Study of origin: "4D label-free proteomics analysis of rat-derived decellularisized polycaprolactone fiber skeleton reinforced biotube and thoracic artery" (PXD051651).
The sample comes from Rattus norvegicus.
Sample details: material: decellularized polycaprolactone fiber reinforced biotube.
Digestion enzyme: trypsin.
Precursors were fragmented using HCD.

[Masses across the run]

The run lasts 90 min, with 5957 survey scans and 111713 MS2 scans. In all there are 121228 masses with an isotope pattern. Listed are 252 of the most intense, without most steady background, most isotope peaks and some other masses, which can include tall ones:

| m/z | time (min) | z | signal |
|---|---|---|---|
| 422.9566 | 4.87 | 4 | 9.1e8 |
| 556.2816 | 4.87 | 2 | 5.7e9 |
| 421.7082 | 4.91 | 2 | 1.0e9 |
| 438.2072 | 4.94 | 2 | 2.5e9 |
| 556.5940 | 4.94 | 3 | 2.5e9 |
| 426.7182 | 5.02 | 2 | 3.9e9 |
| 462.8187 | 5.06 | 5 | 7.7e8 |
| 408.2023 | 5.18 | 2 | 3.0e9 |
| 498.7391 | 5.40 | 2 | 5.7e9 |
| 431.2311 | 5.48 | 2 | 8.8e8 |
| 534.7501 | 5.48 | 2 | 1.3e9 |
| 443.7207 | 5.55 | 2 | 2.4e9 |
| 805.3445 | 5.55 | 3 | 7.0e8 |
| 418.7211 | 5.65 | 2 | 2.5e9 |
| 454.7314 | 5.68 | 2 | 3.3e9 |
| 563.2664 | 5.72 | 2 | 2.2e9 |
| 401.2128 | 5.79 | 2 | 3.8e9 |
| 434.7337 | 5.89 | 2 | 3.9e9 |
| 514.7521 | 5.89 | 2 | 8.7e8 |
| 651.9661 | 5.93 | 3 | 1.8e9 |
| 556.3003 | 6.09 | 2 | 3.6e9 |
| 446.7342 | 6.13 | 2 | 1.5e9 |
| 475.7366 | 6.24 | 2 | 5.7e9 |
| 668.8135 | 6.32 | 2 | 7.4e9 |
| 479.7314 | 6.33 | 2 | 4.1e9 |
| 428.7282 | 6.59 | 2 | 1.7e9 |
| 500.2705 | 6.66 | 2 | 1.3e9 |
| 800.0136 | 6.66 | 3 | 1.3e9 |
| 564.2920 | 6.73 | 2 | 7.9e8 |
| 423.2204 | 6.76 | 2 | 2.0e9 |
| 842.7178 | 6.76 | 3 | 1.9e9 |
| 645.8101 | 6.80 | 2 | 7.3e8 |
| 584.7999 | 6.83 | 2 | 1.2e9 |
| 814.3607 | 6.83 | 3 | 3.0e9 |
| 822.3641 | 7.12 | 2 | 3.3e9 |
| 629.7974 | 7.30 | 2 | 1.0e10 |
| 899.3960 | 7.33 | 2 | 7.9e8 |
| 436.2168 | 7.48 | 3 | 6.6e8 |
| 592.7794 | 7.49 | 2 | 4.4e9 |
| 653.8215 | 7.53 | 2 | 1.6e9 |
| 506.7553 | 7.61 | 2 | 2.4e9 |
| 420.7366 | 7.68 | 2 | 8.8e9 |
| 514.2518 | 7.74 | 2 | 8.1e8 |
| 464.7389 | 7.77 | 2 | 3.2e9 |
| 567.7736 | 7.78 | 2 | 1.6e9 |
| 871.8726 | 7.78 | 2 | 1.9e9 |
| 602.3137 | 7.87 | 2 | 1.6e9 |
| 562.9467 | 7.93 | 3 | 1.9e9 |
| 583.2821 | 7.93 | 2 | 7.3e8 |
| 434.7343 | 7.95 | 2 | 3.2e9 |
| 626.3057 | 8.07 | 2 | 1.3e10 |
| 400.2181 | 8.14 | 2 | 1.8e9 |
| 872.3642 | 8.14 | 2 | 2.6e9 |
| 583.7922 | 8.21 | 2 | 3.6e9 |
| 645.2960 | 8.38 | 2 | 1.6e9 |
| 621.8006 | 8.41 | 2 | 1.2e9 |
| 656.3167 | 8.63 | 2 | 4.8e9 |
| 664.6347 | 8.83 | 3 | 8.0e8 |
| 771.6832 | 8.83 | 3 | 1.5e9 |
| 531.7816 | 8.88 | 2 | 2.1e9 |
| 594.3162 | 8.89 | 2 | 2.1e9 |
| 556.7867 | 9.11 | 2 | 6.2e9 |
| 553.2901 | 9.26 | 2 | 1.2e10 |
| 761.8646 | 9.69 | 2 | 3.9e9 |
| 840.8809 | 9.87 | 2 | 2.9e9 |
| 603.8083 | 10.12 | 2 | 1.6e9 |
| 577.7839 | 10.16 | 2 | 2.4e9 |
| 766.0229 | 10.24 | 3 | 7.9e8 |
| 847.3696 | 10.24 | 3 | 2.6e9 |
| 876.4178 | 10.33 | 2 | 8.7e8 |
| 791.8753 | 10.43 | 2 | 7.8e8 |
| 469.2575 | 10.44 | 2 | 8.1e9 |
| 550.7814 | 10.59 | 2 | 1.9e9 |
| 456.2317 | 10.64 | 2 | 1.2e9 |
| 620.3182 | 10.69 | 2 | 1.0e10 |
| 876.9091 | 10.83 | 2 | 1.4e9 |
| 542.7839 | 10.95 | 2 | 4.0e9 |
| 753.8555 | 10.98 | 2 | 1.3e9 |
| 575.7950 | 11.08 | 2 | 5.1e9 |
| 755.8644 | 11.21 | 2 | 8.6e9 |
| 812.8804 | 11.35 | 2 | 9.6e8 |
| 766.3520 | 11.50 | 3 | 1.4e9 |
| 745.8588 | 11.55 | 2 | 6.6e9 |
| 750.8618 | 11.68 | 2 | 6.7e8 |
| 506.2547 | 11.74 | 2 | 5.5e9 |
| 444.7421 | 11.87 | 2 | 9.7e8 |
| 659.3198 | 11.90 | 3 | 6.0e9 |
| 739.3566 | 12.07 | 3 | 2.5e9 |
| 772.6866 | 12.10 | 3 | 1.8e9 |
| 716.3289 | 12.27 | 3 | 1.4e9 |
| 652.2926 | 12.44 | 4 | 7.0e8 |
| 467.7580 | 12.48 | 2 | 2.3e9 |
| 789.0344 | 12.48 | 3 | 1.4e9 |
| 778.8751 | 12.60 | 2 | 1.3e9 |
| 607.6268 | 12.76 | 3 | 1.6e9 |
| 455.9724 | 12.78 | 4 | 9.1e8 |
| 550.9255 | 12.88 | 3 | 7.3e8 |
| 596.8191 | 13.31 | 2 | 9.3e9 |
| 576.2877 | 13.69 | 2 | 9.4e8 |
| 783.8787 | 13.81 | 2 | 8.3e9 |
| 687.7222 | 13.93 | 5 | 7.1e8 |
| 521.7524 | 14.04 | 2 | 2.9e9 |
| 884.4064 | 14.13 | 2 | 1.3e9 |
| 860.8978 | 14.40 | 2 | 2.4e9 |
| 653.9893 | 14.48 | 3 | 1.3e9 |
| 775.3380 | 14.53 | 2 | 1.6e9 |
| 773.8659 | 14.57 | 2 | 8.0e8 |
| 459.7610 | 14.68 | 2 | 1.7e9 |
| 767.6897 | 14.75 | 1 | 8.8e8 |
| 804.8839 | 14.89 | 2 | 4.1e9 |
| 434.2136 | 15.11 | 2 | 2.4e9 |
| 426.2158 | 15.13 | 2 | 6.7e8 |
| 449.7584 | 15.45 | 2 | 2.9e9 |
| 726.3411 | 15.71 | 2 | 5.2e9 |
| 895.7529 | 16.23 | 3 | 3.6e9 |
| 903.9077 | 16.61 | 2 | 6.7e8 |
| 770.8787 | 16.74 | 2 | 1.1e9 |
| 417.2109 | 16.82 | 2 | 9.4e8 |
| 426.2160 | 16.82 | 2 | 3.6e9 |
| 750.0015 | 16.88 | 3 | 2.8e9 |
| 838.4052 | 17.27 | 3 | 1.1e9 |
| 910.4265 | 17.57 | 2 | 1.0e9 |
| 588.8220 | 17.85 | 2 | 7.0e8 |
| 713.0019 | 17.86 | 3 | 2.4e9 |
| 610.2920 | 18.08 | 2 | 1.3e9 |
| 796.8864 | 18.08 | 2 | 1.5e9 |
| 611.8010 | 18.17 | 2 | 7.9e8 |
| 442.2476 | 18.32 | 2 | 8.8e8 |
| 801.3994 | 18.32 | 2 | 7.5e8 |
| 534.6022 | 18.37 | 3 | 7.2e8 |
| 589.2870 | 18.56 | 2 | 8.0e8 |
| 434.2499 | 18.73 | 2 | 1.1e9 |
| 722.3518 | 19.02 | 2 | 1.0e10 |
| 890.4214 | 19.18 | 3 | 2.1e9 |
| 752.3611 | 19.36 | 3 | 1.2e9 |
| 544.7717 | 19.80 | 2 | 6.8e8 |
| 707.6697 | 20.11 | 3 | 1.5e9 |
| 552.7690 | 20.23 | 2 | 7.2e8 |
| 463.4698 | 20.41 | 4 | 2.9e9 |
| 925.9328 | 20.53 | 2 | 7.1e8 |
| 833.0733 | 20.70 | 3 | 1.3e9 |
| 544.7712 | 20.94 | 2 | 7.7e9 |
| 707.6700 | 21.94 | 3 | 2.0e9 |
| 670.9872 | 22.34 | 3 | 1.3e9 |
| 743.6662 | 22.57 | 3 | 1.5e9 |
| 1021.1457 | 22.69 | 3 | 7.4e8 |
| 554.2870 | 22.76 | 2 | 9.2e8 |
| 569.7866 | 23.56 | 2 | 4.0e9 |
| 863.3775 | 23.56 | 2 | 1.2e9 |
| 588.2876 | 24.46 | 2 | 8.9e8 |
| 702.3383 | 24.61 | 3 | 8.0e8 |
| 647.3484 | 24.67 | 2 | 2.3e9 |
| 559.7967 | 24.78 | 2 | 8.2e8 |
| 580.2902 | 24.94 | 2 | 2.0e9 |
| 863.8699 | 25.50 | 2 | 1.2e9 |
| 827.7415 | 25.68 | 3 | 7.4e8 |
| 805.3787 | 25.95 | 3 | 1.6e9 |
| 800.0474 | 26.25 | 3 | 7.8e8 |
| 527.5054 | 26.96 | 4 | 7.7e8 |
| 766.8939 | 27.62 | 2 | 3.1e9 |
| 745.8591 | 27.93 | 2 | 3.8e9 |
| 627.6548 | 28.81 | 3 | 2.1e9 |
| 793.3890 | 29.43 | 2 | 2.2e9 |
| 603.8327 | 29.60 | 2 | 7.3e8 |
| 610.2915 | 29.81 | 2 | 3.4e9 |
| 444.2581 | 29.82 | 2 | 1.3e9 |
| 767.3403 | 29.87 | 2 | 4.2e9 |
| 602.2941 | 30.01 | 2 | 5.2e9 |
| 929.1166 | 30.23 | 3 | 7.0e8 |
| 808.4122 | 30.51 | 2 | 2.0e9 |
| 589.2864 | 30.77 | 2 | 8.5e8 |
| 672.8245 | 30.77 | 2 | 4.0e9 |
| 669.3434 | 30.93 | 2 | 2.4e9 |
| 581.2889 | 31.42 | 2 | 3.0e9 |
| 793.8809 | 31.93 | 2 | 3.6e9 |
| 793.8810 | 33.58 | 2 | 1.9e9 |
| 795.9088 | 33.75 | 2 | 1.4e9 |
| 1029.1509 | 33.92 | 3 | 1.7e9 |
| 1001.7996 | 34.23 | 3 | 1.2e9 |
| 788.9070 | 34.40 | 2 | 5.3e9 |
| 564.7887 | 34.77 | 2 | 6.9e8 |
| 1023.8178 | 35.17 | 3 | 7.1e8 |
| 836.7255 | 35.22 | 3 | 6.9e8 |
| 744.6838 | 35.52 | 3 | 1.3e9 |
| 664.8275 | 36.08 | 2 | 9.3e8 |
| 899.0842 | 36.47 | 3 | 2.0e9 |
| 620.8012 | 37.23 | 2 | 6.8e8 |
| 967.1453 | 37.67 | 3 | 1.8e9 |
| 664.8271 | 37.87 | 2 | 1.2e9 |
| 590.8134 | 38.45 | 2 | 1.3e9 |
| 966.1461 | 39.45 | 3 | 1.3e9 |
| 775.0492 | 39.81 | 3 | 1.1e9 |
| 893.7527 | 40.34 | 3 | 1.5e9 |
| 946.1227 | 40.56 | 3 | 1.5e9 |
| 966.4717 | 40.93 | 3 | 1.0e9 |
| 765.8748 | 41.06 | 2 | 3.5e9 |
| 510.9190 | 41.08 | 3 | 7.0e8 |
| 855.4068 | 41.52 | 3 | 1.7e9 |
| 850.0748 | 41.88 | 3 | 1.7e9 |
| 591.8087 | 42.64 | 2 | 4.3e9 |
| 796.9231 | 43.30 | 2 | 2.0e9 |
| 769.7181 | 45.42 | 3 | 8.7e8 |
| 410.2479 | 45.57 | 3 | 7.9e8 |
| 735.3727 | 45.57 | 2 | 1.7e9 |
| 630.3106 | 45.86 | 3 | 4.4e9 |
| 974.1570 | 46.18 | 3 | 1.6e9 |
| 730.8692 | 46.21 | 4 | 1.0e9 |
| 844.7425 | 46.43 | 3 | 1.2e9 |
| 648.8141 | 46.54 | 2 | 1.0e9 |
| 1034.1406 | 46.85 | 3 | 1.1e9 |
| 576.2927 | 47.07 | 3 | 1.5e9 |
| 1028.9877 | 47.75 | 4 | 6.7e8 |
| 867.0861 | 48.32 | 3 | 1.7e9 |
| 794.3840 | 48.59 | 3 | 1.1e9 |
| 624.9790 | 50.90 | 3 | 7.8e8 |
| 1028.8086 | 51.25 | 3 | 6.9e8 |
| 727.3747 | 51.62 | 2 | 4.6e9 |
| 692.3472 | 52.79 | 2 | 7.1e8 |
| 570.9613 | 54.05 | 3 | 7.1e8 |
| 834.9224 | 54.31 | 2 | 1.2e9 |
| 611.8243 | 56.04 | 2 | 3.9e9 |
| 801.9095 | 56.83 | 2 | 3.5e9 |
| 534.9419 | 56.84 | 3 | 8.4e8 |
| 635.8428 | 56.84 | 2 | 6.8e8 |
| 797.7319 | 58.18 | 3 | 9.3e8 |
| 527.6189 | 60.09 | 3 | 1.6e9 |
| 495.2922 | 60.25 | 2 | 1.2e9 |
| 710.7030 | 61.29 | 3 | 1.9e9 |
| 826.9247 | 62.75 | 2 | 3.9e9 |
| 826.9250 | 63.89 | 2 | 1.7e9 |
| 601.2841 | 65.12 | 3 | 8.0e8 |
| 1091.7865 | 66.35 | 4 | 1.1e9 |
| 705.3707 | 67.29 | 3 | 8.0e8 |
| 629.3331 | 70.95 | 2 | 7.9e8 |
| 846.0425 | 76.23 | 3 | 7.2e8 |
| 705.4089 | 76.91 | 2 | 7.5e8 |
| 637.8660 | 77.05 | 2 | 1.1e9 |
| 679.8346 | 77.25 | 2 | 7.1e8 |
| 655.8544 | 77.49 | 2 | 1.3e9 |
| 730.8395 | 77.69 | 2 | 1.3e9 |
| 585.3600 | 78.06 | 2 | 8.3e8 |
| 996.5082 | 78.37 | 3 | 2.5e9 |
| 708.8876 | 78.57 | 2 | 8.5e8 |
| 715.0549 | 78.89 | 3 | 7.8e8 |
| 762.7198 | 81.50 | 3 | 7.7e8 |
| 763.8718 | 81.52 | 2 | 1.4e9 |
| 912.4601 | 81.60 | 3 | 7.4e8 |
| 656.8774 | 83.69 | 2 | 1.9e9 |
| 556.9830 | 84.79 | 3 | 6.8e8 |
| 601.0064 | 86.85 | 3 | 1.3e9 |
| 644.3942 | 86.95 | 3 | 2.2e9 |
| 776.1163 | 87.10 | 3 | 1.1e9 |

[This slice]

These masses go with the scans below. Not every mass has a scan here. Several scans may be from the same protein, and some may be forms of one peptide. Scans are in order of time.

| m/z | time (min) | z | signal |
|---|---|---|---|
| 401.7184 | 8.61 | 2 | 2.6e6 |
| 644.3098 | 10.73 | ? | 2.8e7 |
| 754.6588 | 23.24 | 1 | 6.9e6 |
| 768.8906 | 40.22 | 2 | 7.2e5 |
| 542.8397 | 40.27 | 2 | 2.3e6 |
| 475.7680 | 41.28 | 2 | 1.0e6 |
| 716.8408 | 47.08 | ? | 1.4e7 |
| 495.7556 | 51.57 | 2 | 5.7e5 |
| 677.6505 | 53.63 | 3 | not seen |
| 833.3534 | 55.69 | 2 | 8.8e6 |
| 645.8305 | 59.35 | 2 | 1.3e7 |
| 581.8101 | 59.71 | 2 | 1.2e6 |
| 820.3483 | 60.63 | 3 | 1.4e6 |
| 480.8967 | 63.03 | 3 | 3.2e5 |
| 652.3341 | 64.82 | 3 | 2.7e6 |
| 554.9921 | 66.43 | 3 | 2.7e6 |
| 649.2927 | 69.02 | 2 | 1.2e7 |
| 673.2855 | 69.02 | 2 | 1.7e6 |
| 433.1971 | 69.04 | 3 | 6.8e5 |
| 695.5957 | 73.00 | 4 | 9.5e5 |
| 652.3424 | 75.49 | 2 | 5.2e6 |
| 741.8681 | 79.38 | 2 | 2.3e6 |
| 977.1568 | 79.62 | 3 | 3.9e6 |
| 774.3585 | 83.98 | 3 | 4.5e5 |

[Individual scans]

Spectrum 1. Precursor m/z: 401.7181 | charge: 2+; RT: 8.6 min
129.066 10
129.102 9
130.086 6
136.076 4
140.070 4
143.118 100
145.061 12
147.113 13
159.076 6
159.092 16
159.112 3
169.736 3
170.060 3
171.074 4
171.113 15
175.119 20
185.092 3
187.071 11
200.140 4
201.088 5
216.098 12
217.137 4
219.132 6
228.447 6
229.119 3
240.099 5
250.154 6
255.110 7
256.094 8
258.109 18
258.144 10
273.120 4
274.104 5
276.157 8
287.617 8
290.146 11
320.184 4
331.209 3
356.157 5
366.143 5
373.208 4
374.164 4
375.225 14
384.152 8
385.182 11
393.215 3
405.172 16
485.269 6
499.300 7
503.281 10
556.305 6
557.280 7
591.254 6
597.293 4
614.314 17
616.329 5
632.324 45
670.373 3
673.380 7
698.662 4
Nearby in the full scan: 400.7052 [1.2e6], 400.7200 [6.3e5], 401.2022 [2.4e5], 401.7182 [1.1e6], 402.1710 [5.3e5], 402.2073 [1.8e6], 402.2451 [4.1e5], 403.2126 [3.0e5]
Explained peaks: y1 147.11, y2 276.16, y3 375.23, y4 503.28, y5 632.32, y6++ 373.21, b2 171.11, y1-H2O 129.10, y1-NH3 130.09, y2-H2O 258.14, y4-H2O 485.27, y5-H2O 614.31, a2 143.12, int(VE) 229.12, int(EQ-H2O) 240.10, int(EQ) 258.11
Top hit: GLEQVEK
How sure: 95%
Competing matches: n/a
Source protein: Actinin alpha 3, isoform CRA_a (Actn3, F7FM00)

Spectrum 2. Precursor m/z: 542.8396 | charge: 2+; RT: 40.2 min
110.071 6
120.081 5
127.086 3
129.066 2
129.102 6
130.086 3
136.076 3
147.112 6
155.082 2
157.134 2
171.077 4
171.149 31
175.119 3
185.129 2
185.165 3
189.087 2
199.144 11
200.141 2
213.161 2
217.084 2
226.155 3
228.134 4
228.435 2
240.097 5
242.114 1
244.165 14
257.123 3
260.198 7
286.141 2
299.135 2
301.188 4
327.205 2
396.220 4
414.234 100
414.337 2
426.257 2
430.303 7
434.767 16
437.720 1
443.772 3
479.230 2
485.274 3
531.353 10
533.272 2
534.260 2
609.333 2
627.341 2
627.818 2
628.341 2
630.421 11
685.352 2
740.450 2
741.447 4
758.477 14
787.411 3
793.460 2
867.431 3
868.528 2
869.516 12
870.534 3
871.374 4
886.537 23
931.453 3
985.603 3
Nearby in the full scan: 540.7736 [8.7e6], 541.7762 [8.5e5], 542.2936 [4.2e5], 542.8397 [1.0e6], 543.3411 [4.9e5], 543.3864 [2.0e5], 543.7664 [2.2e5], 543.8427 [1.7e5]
Explained peaks: y1 147.11, y2 260.20, y4 430.30, y5 531.35, y6 630.42, y7 758.48, y8 886.54, y8++ 443.77, y9 985.60, b2 199.14, b3 327.21, y1-H2O 129.10, y1-NH3 130.09, y7-NH3 741.45, y8-H2O 868.53, y8-NH3 869.52, y8-H2O++ 434.77, a2 171.15, int(VQ-CO) 200.14, int(VQ) 228.13, int(QQ) 257.12
Top hit: VVQQVTGILK
How sure: 99%
Competing matches: n/a
Source protein: Zinc transporter (Slc30a5, A6I5B5)

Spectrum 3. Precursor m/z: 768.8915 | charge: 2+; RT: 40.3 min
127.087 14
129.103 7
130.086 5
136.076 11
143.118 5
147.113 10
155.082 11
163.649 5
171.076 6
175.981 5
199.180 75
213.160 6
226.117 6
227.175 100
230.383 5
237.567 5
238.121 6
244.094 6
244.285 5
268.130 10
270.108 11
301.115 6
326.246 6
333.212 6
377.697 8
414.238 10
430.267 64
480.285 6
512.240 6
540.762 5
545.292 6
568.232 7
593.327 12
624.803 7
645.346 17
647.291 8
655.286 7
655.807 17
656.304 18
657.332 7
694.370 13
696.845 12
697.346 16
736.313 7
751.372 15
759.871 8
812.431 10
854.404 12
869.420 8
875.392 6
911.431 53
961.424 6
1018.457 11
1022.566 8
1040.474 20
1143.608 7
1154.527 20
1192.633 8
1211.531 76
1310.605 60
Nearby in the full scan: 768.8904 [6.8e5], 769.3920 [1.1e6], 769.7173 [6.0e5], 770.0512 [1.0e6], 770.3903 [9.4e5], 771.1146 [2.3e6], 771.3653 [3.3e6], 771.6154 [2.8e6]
Explained peaks: y1 147.11, y3 333.21, y4 430.27, y5 593.33, y6 694.37, y7 854.40, y8 911.43, y9 1040.47, y10 1154.53, y11 1211.53, y12 1310.61, y12++ 655.81, b2 227.18, b3 326.25, y1-H2O 129.10, y1-NH3 130.09, y12-NH3++ 647.29, b5-NH3 480.29, a2 199.18, precursor-H2O++ 759.87, int(LV) 213.16, int(NE) 244.09, int(GNE) 301.12, Imm-Y 136.08, y12++ isotope 656.30
Top hit: ILVGNEGC(+57.02)TYPSVK
How sure: 99%
Competing matches: n/a
Source protein: von Willebrand factor (Vwf, F1M957)

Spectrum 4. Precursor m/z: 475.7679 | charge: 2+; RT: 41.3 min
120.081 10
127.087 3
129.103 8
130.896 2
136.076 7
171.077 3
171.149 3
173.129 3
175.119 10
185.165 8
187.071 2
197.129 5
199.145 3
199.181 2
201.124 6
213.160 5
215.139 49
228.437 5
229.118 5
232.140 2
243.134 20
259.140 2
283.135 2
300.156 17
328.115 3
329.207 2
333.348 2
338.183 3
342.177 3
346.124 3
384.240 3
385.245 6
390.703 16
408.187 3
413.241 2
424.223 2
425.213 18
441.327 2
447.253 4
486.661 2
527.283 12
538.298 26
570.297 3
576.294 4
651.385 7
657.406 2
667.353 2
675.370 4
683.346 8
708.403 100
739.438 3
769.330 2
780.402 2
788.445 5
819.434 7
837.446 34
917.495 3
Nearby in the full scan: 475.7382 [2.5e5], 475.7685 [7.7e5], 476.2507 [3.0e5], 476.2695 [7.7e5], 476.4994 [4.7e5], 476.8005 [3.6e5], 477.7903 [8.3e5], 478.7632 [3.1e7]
Explained peaks: y1 175.12, y2 338.18, y3 425.21, y4 538.30, y5 651.39, y6 708.40, y7 837.45, b2 243.13, b3 300.16, b4 413.24, y3-NH3 408.19, y7-H2O 819.43, a2 215.14, a4 385.25, int(IS-CO) 173.13, int(EG) 187.07, int(IS) 201.12, Imm-Y 136.08
Top hit: LEGLISYR
How sure: 99%
Competing matches: n/a
Source protein: Zinc transporter (Slc30a5, A6I5B5)

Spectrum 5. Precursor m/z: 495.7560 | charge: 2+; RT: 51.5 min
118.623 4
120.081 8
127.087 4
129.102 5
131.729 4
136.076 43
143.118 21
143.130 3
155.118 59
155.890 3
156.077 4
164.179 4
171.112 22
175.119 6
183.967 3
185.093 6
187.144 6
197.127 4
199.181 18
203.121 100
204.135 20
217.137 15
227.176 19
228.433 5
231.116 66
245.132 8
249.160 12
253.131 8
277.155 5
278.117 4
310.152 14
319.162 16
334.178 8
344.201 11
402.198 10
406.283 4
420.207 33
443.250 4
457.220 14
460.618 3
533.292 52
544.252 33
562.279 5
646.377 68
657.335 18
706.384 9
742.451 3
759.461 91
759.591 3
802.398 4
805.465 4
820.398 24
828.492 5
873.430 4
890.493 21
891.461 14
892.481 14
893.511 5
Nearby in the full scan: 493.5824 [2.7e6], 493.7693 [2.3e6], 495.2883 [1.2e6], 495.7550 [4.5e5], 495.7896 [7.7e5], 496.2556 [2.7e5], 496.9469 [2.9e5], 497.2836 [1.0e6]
Explained peaks: no assignments
Top hit: unknown
A peptide near this m/z would explain some peaks: VMILITDGK/2 at m/z 495.29, with y2 204.14, b2 231.12, y3 319.16, b3 344.20, y4 420.21, y5 533.29, y6 646.38, y7 759.46

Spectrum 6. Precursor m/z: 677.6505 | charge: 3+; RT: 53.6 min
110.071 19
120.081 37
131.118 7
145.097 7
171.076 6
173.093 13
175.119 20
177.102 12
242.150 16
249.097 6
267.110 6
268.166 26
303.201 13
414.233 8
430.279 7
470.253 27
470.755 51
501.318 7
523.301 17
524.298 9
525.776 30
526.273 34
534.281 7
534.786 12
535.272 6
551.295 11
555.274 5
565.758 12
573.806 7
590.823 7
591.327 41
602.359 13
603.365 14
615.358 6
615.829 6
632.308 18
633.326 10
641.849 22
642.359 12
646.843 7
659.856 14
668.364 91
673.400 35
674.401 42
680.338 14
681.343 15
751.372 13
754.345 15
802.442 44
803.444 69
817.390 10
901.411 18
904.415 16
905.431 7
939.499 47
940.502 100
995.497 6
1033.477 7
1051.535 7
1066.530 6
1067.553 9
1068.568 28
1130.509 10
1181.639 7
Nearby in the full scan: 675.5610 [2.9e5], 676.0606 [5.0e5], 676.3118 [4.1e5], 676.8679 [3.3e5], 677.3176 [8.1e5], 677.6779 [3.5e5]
Explained peaks: y5 632.31, y7 817.39, y8 904.42, y9 1033.48, y10 1130.51, y10++ 565.76, b7 754.35, b8 901.41, Imm-H 110.07, Imm-F 120.08
Top hit: SEHGPVFFPESGQPDC(+57.02)LK
How sure: 90%
Competing matches: n/a
Source protein: Zinc finger protein 512 (Zfp512, A0A8I6A0X6)

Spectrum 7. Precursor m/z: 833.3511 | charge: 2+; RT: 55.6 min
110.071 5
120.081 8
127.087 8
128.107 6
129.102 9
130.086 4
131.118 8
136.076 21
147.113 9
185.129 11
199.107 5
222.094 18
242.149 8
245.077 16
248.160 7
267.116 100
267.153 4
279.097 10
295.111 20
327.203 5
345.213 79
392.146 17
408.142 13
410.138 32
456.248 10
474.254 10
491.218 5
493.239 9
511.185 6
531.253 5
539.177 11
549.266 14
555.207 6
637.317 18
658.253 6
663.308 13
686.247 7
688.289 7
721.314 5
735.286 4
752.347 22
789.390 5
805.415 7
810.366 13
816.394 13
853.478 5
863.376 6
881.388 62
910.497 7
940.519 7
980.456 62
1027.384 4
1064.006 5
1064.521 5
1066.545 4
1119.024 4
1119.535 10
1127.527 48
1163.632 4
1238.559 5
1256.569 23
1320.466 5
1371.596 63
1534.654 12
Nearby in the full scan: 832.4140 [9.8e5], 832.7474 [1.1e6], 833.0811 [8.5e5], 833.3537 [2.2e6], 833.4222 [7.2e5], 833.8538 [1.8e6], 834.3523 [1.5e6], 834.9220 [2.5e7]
Explained peaks: no assignments
Top hit: none found

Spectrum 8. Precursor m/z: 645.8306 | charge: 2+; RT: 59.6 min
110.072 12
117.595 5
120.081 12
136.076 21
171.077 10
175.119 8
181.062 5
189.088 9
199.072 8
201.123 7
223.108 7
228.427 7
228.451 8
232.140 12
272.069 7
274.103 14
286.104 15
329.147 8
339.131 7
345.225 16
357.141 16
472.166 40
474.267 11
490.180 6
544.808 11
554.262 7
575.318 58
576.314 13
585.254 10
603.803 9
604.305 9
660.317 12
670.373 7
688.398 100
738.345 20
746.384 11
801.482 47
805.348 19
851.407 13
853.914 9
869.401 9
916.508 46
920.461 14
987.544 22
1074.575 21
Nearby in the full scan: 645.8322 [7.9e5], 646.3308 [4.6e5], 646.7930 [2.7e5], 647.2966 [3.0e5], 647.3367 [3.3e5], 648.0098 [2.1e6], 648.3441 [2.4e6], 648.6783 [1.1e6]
Explained peaks: y1 175.12, y2 232.14, y3 345.23, y4 474.27, y5 575.32, y6 688.40, y7 801.48, y8 916.51, y9 987.54, y10 1074.58, b5 490.18, b2-H2O 199.07, b3-H2O 286.10, b4-H2O 357.14, b5-H2O 472.17, b6-H2O 585.25, a2 189.09, int(SAD) 274.10
Top hit: ESSADILTEIGR
How sure: 99%
Competing matches: n/a
Source protein: Voltage-gated monoatomic cation channel TMEM109 (Tmem109, Q6AYQ4)

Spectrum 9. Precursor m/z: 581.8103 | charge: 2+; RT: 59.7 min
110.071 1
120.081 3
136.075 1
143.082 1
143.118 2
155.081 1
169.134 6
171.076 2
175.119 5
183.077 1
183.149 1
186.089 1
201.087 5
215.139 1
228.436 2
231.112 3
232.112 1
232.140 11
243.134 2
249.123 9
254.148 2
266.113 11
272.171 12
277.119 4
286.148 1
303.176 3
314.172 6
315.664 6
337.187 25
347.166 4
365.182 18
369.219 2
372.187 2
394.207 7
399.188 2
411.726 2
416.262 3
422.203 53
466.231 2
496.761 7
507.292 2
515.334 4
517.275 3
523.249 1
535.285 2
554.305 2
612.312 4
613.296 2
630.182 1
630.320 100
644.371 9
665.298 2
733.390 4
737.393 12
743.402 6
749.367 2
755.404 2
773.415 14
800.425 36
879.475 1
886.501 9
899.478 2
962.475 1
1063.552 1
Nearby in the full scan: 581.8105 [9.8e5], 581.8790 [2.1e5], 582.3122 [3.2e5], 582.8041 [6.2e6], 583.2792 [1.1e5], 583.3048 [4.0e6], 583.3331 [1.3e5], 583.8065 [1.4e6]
Explained peaks: y1 175.12, y2 303.18, y3 416.26, y4 515.33, y5 644.37, y6 773.42, y7 886.50, b2 277.12, y2-NH3 286.15, y6-H2O 755.40, a2 249.12, Imm-F 120.08
Top hit: EFLEEVIQR
How sure: 99%
Competing matches: n/a
Source protein: von Willebrand factor (Vwf, F1M957)

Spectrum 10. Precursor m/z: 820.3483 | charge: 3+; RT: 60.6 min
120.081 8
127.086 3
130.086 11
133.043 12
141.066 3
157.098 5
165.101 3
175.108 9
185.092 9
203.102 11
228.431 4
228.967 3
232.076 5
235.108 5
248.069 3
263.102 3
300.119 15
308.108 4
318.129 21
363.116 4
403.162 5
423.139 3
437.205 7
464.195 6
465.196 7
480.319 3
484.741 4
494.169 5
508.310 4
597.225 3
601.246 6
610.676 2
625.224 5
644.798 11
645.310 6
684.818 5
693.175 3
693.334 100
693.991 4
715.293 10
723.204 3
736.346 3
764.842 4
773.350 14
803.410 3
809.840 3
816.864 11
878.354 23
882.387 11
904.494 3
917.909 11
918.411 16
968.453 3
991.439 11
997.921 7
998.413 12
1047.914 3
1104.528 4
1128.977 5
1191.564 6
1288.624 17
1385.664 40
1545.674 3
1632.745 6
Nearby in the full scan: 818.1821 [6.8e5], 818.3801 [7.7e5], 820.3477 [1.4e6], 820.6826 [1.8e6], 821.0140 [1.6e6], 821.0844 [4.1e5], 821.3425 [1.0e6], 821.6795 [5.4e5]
Explained peaks: y3 464.20, y4 601.25, y5 715.29, y6 878.35, y7 991.44, y8 1104.53, y9 1191.56, y10 1288.62, y10++ 644.80, y11 1385.66, y11++ 693.33, y12 1545.67, y12++ 773.35, y13 1632.75, y13++ 816.86, y14++ 882.39, y15++ 917.91, y16++ 997.92, y18++ 1128.98, b2 203.10, b3 318.13, b4 465.20, b5 625.22, b17++ 998.41, y11-NH3++ 684.82, y12-NH3++ 764.84, b2-H2O 185.09, b3-H2O 300.12, a2 175.11, a4 437.21, int(C(+57.02)A) 232.08, int(DF-CO) 235.11, int(SC(+57.02)) 248.07, int(DF) 263.10, int(FC(+57.02)) 308.11, int(C(+57.02)AM) 363.12, int(DFC(+57.02)A) 494.17, int(PPSLI) 508.31, Imm-F 120.08, Imm-C(cam) 133.04, y15++ isotope 918.41
Top hit: TTDFC(+57.02)AMSC(+57.02)PPSLIYNHC(+57.02)ER
How sure: 99%
Competing matches: n/a
Source protein: von Willebrand factor (Vwf, F1M957)

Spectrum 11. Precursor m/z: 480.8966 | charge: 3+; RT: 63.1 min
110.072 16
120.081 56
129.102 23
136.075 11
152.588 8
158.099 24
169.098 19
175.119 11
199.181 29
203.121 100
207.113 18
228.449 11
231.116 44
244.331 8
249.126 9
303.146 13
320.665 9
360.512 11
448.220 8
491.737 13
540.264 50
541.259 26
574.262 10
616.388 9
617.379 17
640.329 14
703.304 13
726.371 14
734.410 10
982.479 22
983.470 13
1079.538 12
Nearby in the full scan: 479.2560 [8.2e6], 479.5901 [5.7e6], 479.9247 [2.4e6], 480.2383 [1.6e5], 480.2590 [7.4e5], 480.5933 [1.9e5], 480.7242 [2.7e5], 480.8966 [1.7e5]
Explained peaks: y2 303.15, y4 541.26, y5 640.33, y5++ 320.67, y9 982.48, y9++ 491.74, y10 1079.54, y10++ 540.26, b2 231.12, a2 203.12, Imm-H 110.07, Imm-F 120.08
Top hit: MVMPGGIDVHTHF
How sure: 99%
Competing matches: n/a
Source protein: Dihydropyrimidinase-related protein 3 (Dpysl3, Q62952)

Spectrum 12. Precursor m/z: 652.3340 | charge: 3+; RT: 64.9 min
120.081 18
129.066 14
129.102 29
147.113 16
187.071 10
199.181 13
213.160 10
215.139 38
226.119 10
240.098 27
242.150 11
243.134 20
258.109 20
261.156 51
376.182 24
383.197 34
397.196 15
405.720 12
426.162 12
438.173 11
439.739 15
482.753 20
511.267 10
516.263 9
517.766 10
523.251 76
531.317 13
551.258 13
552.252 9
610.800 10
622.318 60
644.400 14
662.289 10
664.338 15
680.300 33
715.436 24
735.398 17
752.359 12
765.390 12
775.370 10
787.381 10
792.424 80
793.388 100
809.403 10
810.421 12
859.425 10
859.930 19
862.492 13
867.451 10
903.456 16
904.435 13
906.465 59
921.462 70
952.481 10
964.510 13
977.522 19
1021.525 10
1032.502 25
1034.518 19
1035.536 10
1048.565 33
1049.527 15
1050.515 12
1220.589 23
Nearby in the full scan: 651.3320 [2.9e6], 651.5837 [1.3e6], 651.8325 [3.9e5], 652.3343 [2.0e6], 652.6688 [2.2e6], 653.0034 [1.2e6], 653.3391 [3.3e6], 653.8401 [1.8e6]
Explained peaks: y1 147.11, y2 261.16, y3 376.18, y4 523.25, y5 622.32, y6 735.40, y7 792.42, y8 921.46, y9 1049.53, b2 243.13, b6 680.30, b7 793.39, b7++ 397.20, b8 906.47, b9 1034.52, b9++ 517.77, b11 1220.59, b11++ 610.80, y1-H2O 129.10, y8-H2O 903.46, y8-NH3 904.44, y9-NH3 1032.50, y9-H2O++ 516.26, b6-H2O 662.29, b7-H2O 775.37, a2 215.14, a7 765.39, int(EG) 187.07, int(LV) 213.16, int(QE-H2O) 240.10, int(QL) 242.15, int(QE) 258.11, int(GDHQ) 438.17, Imm-F 120.08
Top hit: LEGDHQLLQEGLVFDNK
How sure: 99%
Competing matches: n/a
Source protein: Actinin alpha 3, isoform CRA_a (Actn3, F7FM00)

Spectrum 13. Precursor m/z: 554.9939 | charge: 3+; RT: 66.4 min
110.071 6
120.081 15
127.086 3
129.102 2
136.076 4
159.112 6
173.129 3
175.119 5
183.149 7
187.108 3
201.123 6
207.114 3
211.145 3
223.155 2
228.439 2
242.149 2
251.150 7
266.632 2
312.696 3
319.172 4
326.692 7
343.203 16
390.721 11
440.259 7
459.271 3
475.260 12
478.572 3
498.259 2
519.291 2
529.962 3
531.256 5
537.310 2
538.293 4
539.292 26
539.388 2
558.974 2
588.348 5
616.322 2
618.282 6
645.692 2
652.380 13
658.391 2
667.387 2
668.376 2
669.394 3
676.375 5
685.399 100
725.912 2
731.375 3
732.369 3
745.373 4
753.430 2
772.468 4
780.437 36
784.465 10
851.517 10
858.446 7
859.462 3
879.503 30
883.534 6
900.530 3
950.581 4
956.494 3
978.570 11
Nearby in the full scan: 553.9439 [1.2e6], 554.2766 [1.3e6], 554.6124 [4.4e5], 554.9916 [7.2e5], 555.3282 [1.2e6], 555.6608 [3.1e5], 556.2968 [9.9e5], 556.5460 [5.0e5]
Explained peaks: y1 175.12, y3 319.17, y5 475.26, y6 588.35, y7 685.40, y7++ 343.20, y8 784.47, y9 883.53, b5 539.29, b6 652.38, b6++ 326.69, b7 780.44, b7++ 390.72, b8 879.50, b8++ 440.26, b9 978.57, y7-H2O 667.39, y7-NH3 668.38, b2-NH3++ 127.09, a9 950.58, int(LP-CO) 183.15, int(LP) 211.15, int(IQ) 242.15
Top hit: RLPGDIQVVPIGVGSR
How sure: 99%
Competing matches: n/a
Source protein: von Willebrand factor (Vwf, F1M957)

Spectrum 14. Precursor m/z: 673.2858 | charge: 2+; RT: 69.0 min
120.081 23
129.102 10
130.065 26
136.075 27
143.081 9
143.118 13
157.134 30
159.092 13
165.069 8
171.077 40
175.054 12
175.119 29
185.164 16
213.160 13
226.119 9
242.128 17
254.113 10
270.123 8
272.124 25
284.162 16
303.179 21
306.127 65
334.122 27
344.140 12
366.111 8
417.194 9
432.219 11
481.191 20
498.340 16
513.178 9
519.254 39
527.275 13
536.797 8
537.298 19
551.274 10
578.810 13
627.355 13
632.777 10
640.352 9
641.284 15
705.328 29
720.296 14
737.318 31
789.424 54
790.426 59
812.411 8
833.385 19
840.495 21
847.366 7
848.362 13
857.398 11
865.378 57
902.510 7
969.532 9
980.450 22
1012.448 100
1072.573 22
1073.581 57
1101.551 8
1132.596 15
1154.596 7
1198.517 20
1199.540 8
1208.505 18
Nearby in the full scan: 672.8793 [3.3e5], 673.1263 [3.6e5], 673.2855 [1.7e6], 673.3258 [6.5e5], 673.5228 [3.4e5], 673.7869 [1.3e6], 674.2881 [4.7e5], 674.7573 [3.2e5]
Explained peaks: y1 175.12, y2 303.18, y3 432.22, y4 519.25, y5 737.32, y6 865.38, y7 1012.45, y8 1198.52, b2 334.12, b3 481.19, y5-NH3 720.30, y6-H2O 847.37, y6-NH3 848.36, b2-CH4SO 270.12, b3-CH4SO 417.19, a2 306.13, precursor-CH4SO++ 641.28, Imm-F 120.08, Imm-W 159.09
Top hit: M(+15.99)WFQW(+31.99)SEQR
How sure: 80%
Competing matches: MW(+15.99)FQW(+31.99)SEQR (10%)
Positional isomers that this scan does not fully resolve.
Source protein: Surfeit locus protein 1 (Surf4, A0A8L2UMZ7)

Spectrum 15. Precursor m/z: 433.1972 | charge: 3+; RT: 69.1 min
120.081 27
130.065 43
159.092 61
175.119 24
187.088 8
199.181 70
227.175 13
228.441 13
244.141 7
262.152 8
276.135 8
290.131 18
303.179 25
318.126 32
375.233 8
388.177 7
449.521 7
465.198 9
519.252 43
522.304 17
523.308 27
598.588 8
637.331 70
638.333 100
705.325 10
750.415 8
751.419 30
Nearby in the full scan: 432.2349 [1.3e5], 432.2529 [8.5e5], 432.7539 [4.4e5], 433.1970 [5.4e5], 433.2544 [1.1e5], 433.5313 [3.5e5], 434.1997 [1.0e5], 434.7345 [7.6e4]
Explained peaks: y1 175.12, y2 303.18, y4 519.25, y5 705.33, b2 318.13, b3 465.20, a2 290.13, Imm-F 120.08, Imm-W 159.09
Top hit: MWFQWSEQR
How sure: 99%
Competing matches: n/a
Source protein: Surfeit locus protein 1 (Surf4, A0A8L2UMZ7)
Apparently also in the isolation window: LLDFLSR/2 at m/z 432.25, with b2 227.18, y2 262.15, y3 375.23, y4 522.30, y5 637.33, y6 750.42

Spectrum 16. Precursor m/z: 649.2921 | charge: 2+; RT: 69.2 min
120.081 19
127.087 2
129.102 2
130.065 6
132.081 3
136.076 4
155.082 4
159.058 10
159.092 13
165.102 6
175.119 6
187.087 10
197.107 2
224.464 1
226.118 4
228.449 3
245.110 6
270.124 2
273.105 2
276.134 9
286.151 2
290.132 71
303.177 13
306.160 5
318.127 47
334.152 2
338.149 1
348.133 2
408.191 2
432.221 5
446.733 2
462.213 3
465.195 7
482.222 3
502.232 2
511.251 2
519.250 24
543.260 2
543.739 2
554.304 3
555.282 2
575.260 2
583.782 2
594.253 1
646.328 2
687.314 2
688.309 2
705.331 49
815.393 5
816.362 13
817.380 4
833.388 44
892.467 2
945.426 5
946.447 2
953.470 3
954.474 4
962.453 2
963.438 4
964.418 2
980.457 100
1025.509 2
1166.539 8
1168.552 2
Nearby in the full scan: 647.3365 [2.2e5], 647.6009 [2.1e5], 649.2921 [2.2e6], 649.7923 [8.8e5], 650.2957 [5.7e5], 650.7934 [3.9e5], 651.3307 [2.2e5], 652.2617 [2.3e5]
The same neutral mass as scan 15, at another charge and at about the same time. Recurring here: scan 15's b2, b3, y1, y2, y4 and y5.
Explained peaks: y1 175.12, y2 303.18, y3 432.22, y4 519.25, y5 705.33, y6 833.39, y7 980.46, y8 1166.54, b2 318.13, b3 465.20, y2-NH3 286.15, y5-H2O 687.31, y5-NH3 688.31, y6-NH3 816.36, y6-H2O++ 408.19, y7-H2O 962.45, y7-NH3 963.44, y7-NH3++ 482.22, y8-NH3++ 575.26, a2 290.13, int(FQ) 276.13, int(WF-CO) 306.16, int(WF) 334.15, int(WFQ) 462.21, Imm-F 120.08, Imm-W 159.09
Top hit: MWFQWSEQR
How sure: 99%
Competing matches: n/a
Source protein: Surfeit locus protein 1 (Surf4, A0A8L2UMZ7)

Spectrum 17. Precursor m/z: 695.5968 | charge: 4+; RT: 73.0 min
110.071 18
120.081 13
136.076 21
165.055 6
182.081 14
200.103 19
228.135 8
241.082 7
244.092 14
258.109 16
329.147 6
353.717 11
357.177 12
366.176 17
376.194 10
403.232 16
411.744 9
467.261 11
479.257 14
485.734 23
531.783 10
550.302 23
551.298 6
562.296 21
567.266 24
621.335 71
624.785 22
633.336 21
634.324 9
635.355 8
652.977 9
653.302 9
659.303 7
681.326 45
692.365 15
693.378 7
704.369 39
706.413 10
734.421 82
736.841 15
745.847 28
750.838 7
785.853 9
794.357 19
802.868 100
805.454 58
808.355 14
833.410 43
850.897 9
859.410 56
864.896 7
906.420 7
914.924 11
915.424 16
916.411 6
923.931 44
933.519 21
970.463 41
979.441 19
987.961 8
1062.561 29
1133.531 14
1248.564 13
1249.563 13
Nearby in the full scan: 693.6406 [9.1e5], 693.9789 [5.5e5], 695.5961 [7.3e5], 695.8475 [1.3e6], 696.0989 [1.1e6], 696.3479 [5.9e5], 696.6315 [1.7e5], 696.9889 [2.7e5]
Explained peaks: y3 376.19, y5 562.30, y6 633.34, y7 704.37, y8 833.41, y9 970.46, y9++ 485.73, y10 1133.53, y10++ 567.27, y11 1248.56, y11++ 624.79, y12++ 681.33, y13++ 745.85, y14++ 802.87, y15++ 859.41, y16++ 923.93, y17++ 987.96, b3 366.18, b4 479.26, b5 550.30, b6 621.34, b7 734.42, b8 805.45, b8++ 403.23, b9 933.52, b9++ 467.26, b10 1062.56, b10++ 531.78, y13-H2O++ 736.84, y14-NH3++ 794.36, y15-NH3++ 850.90, y16-H2O++ 914.92, y16-NH3++ 915.42, y17-NH3++ 979.44, int(AQ) 200.10, int(LN) 228.14, int(NE) 244.09, int(QE) 258.11, int(AQE) 329.15, int(ELN) 357.18, Imm-H 110.07, Imm-Y 136.08, y11 isotope 1249.56
Top hit: VEHIAALAQELNELDYHEAASVNSR
How sure: 99%
Competing matches: n/a
Source protein: Actinin alpha 3, isoform CRA_a (Actn3, F7FM00)

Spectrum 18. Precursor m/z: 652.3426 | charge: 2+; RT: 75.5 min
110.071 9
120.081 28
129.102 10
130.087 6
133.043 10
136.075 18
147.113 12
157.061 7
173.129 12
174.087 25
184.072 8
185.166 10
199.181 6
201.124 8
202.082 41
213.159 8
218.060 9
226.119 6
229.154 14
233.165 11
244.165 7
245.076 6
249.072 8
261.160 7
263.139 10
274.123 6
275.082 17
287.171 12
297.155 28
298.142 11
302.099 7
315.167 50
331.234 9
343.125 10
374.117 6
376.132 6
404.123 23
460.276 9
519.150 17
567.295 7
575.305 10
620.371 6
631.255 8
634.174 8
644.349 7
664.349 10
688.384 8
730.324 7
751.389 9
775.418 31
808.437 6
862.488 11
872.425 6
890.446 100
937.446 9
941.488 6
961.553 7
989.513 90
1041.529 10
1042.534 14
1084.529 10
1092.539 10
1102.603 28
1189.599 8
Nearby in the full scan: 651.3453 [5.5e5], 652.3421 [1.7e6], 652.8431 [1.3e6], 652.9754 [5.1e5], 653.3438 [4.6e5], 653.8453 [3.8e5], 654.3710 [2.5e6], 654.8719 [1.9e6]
Explained peaks: y1 147.11, y3 331.23, y4 460.28, y5 575.31, y6 688.38, y7 775.42, y8 890.45, y9 989.51, y10 1102.60, b2 202.08, b3 315.17, y1-H2O 129.10, y1-NH3 130.09, y8-H2O 872.43, b2-H2O 184.07, b3-H2O 297.16, b3-NH3 298.14, a2 174.09, a3 287.17, int(SL-CO) 173.13, int(LV-CO) 185.17, int(SL) 201.12, int(LV) 213.16, int(DE) 245.08
Top hit: NSLVDSLDEALK
How sure: 99%
Competing matches: n/a
Source protein: ubiquitinyl hydrolase 1 (Usp9x, A0A0G2K2C7)

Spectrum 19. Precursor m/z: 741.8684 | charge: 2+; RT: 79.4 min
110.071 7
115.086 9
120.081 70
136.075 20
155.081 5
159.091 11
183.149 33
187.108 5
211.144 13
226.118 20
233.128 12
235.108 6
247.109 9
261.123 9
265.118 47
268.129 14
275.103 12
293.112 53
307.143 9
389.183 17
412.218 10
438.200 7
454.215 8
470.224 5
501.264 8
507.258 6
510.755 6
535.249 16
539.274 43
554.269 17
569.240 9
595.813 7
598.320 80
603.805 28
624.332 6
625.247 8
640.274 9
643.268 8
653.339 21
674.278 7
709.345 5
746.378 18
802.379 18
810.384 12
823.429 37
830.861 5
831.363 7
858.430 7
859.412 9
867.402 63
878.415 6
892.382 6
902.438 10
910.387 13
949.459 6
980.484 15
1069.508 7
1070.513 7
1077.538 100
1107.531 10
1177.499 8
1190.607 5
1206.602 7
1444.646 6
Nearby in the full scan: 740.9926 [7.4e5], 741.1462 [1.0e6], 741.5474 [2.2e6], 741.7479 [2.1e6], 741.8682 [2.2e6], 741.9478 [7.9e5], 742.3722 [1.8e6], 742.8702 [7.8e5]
Explained peaks: y2 307.14, y3 454.22, y4 569.24, y5 640.27, y7 810.38, y8 867.40, y9 980.48, y10 1077.54, y10++ 539.27, y11++ 595.81, b2 293.11, b2-H2O 275.10, b5-H2O 598.32, a2 265.12, int(LP-CO) 183.15, int(LP) 211.14, Imm-F 120.08, Imm-Y 136.08
Top hit: EYLPIGGLADFC(+57.02)K
How sure: 99%
Competing matches: n/a
Source protein: Aspartate aminotransferase, mitochondrial (Got2, P00507)

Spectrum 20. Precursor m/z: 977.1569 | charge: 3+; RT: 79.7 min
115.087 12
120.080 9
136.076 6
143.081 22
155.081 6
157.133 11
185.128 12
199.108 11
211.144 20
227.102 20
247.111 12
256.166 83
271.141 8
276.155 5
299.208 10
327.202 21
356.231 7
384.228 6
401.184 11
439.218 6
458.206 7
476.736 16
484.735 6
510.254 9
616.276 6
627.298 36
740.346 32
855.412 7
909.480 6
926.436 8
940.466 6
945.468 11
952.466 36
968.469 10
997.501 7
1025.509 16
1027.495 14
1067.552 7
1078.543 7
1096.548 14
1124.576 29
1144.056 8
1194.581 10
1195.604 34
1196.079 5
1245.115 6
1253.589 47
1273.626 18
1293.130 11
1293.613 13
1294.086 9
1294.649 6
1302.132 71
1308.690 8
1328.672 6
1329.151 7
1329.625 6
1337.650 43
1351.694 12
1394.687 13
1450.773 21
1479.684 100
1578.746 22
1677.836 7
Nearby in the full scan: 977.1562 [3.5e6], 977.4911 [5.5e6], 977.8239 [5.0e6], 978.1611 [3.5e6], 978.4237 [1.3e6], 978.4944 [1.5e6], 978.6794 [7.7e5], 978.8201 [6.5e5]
Explained peaks: y2 276.16, y3 439.22, y4 510.25, y6 740.35, y8 940.47, y9 1027.50, y11 1253.59, y11++ 627.30, y13 1479.68, y14 1578.75, y15 1677.84, y19++ 1078.54, y20++ 1144.06, y21++ 1194.58, y22++ 1245.12, y23++ 1273.63, y24++ 1302.13, y25++ 1337.65, b2 143.08, b3 256.17, b4 327.20, b5 384.23, b14 1351.69, b15 1450.77, y24-H2O++ 1293.13, y24-NH3++ 1293.61, a2 115.09, a4 299.21, a5 356.23, int(AL-CO) 157.13, int(AL) 185.13, int(PE-CO) 199.11, int(PE) 227.10, Imm-Y 136.08
Top hit: AALAGGTTMIIDHVVPEPESSLTEAYEK
How sure: 99%
Competing matches: n/a
Source protein: Dihydropyrimidinase-related protein 3 (Dpysl3, Q62952)

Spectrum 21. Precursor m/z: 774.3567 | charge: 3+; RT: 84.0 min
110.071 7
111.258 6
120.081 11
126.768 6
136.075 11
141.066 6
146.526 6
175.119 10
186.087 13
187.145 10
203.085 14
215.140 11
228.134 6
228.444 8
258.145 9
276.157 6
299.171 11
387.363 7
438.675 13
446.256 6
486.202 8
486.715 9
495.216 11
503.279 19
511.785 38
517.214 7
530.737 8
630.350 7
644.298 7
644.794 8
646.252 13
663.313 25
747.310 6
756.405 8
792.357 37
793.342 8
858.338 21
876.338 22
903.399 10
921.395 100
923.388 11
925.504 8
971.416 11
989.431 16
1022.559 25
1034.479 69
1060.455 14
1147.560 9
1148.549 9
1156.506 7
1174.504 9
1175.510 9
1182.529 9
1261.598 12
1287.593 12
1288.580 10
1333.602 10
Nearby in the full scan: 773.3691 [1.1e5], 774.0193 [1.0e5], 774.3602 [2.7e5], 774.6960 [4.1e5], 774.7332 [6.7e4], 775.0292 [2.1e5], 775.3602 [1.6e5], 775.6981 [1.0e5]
Explained peaks: y2 276.16, y4 446.26, y5 503.28, y6 663.31, y7 792.36, y8 921.40, y9 1034.48, y10 1147.56, y11 1261.60, b2 203.09, b6 646.25, b8 876.34, b9 989.43, b10 1060.46, b11 1174.50, b12 1287.59, y2-H2O 258.15, y8-H2O 903.40, b8-H2O 858.34, b9-H2O 971.42, b11-H2O 1156.51, int(AN) 186.09, int(TI-CO) 187.15, int(TI) 215.14, int(NL) 228.13, int(IAN) 299.17, b11 isotope 1175.51
Top hit: MAEDQAETIANLIEEC(+57.02)GGLEK
How sure: 99%
Competing matches: n/a
Source protein: Karyopherin subunit alpha 4 (Kpna4, F7FQB8)

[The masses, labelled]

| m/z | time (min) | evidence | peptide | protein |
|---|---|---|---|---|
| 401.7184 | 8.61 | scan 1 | GLEQVEK | Actn3 |
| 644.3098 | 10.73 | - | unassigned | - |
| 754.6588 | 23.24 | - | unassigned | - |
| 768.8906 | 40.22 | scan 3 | ILVGNEGC(+57.02)TYPSVK | Vwf |
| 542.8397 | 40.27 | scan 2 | VVQQVTGILK | Slc30a5 |
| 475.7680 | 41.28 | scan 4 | LEGLISYR | Slc30a5 |
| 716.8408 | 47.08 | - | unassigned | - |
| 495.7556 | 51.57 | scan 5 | unassigned | - |
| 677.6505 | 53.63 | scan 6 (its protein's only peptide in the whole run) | SEHGPVFFPESGQPDC(+57.02)LK | Zfp512 (rests on one peptide) |
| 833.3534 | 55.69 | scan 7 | unassigned | - |
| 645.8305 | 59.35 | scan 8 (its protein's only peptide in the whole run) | ESSADILTEIGR | Tmem109 (rests on one peptide) |
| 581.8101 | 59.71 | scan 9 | EFLEEVIQR | Vwf |
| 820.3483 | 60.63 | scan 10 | TTDFC(+57.02)AMSC(+57.02)PPSLIYNHC(+57.02)ER | Vwf |
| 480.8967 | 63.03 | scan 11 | MVMPGGIDVHTHF | Dpysl3 |
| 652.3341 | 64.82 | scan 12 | LEGDHQLLQEGLVFDNK | Actn3 |
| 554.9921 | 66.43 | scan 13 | RLPGDIQVVPIGVGSR | Vwf |
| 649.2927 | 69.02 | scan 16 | MWFQWSEQR | Surf4 |
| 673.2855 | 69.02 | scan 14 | M(+15.99)WFQW(+31.99)SEQR (site uncertain) | Surf4 |
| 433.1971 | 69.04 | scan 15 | MWFQWSEQR | Surf4 |
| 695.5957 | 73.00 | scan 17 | VEHIAALAQELNELDYHEAASVNSR | Actn3 |
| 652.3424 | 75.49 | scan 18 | NSLVDSLDEALK | Usp9x |
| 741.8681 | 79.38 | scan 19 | EYLPIGGLADFC(+57.02)K | Got2 |
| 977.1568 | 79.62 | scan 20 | AALAGGTTMIIDHVVPEPESSLTEAYEK | Dpysl3 |
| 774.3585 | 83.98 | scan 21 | MAEDQAETIANLIEEC(+57.02)GGLEK | Kpna4 |

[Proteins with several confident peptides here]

- Scans 1, 12 and 17: 3 peptides of Actinin alpha 3, isoform CRA_a (Actn3, F7FM00). These scans cover residues 383-389, 464-488 and 701-717 of its 900 residues.
- Scans 2 and 4: 2 peptides of Zinc transporter (Slc30a5, A6I5B5). These scans cover residues 665-672 and 701-710 of its 760 residues.
- Scans 3, 9, 10 and 13: 4 peptides of von Willebrand factor (Vwf, F1M957). These scans cover residues 907-920, 1519-1527, 1618-1633 and 2195-2214 of its 2812 residues.
- Scans 11 and 20: 2 peptides of Dihydropyrimidinase-related protein 3 (Dpysl3, Q62952). These scans cover residues 64-76 and 95-122 of its 570 residues.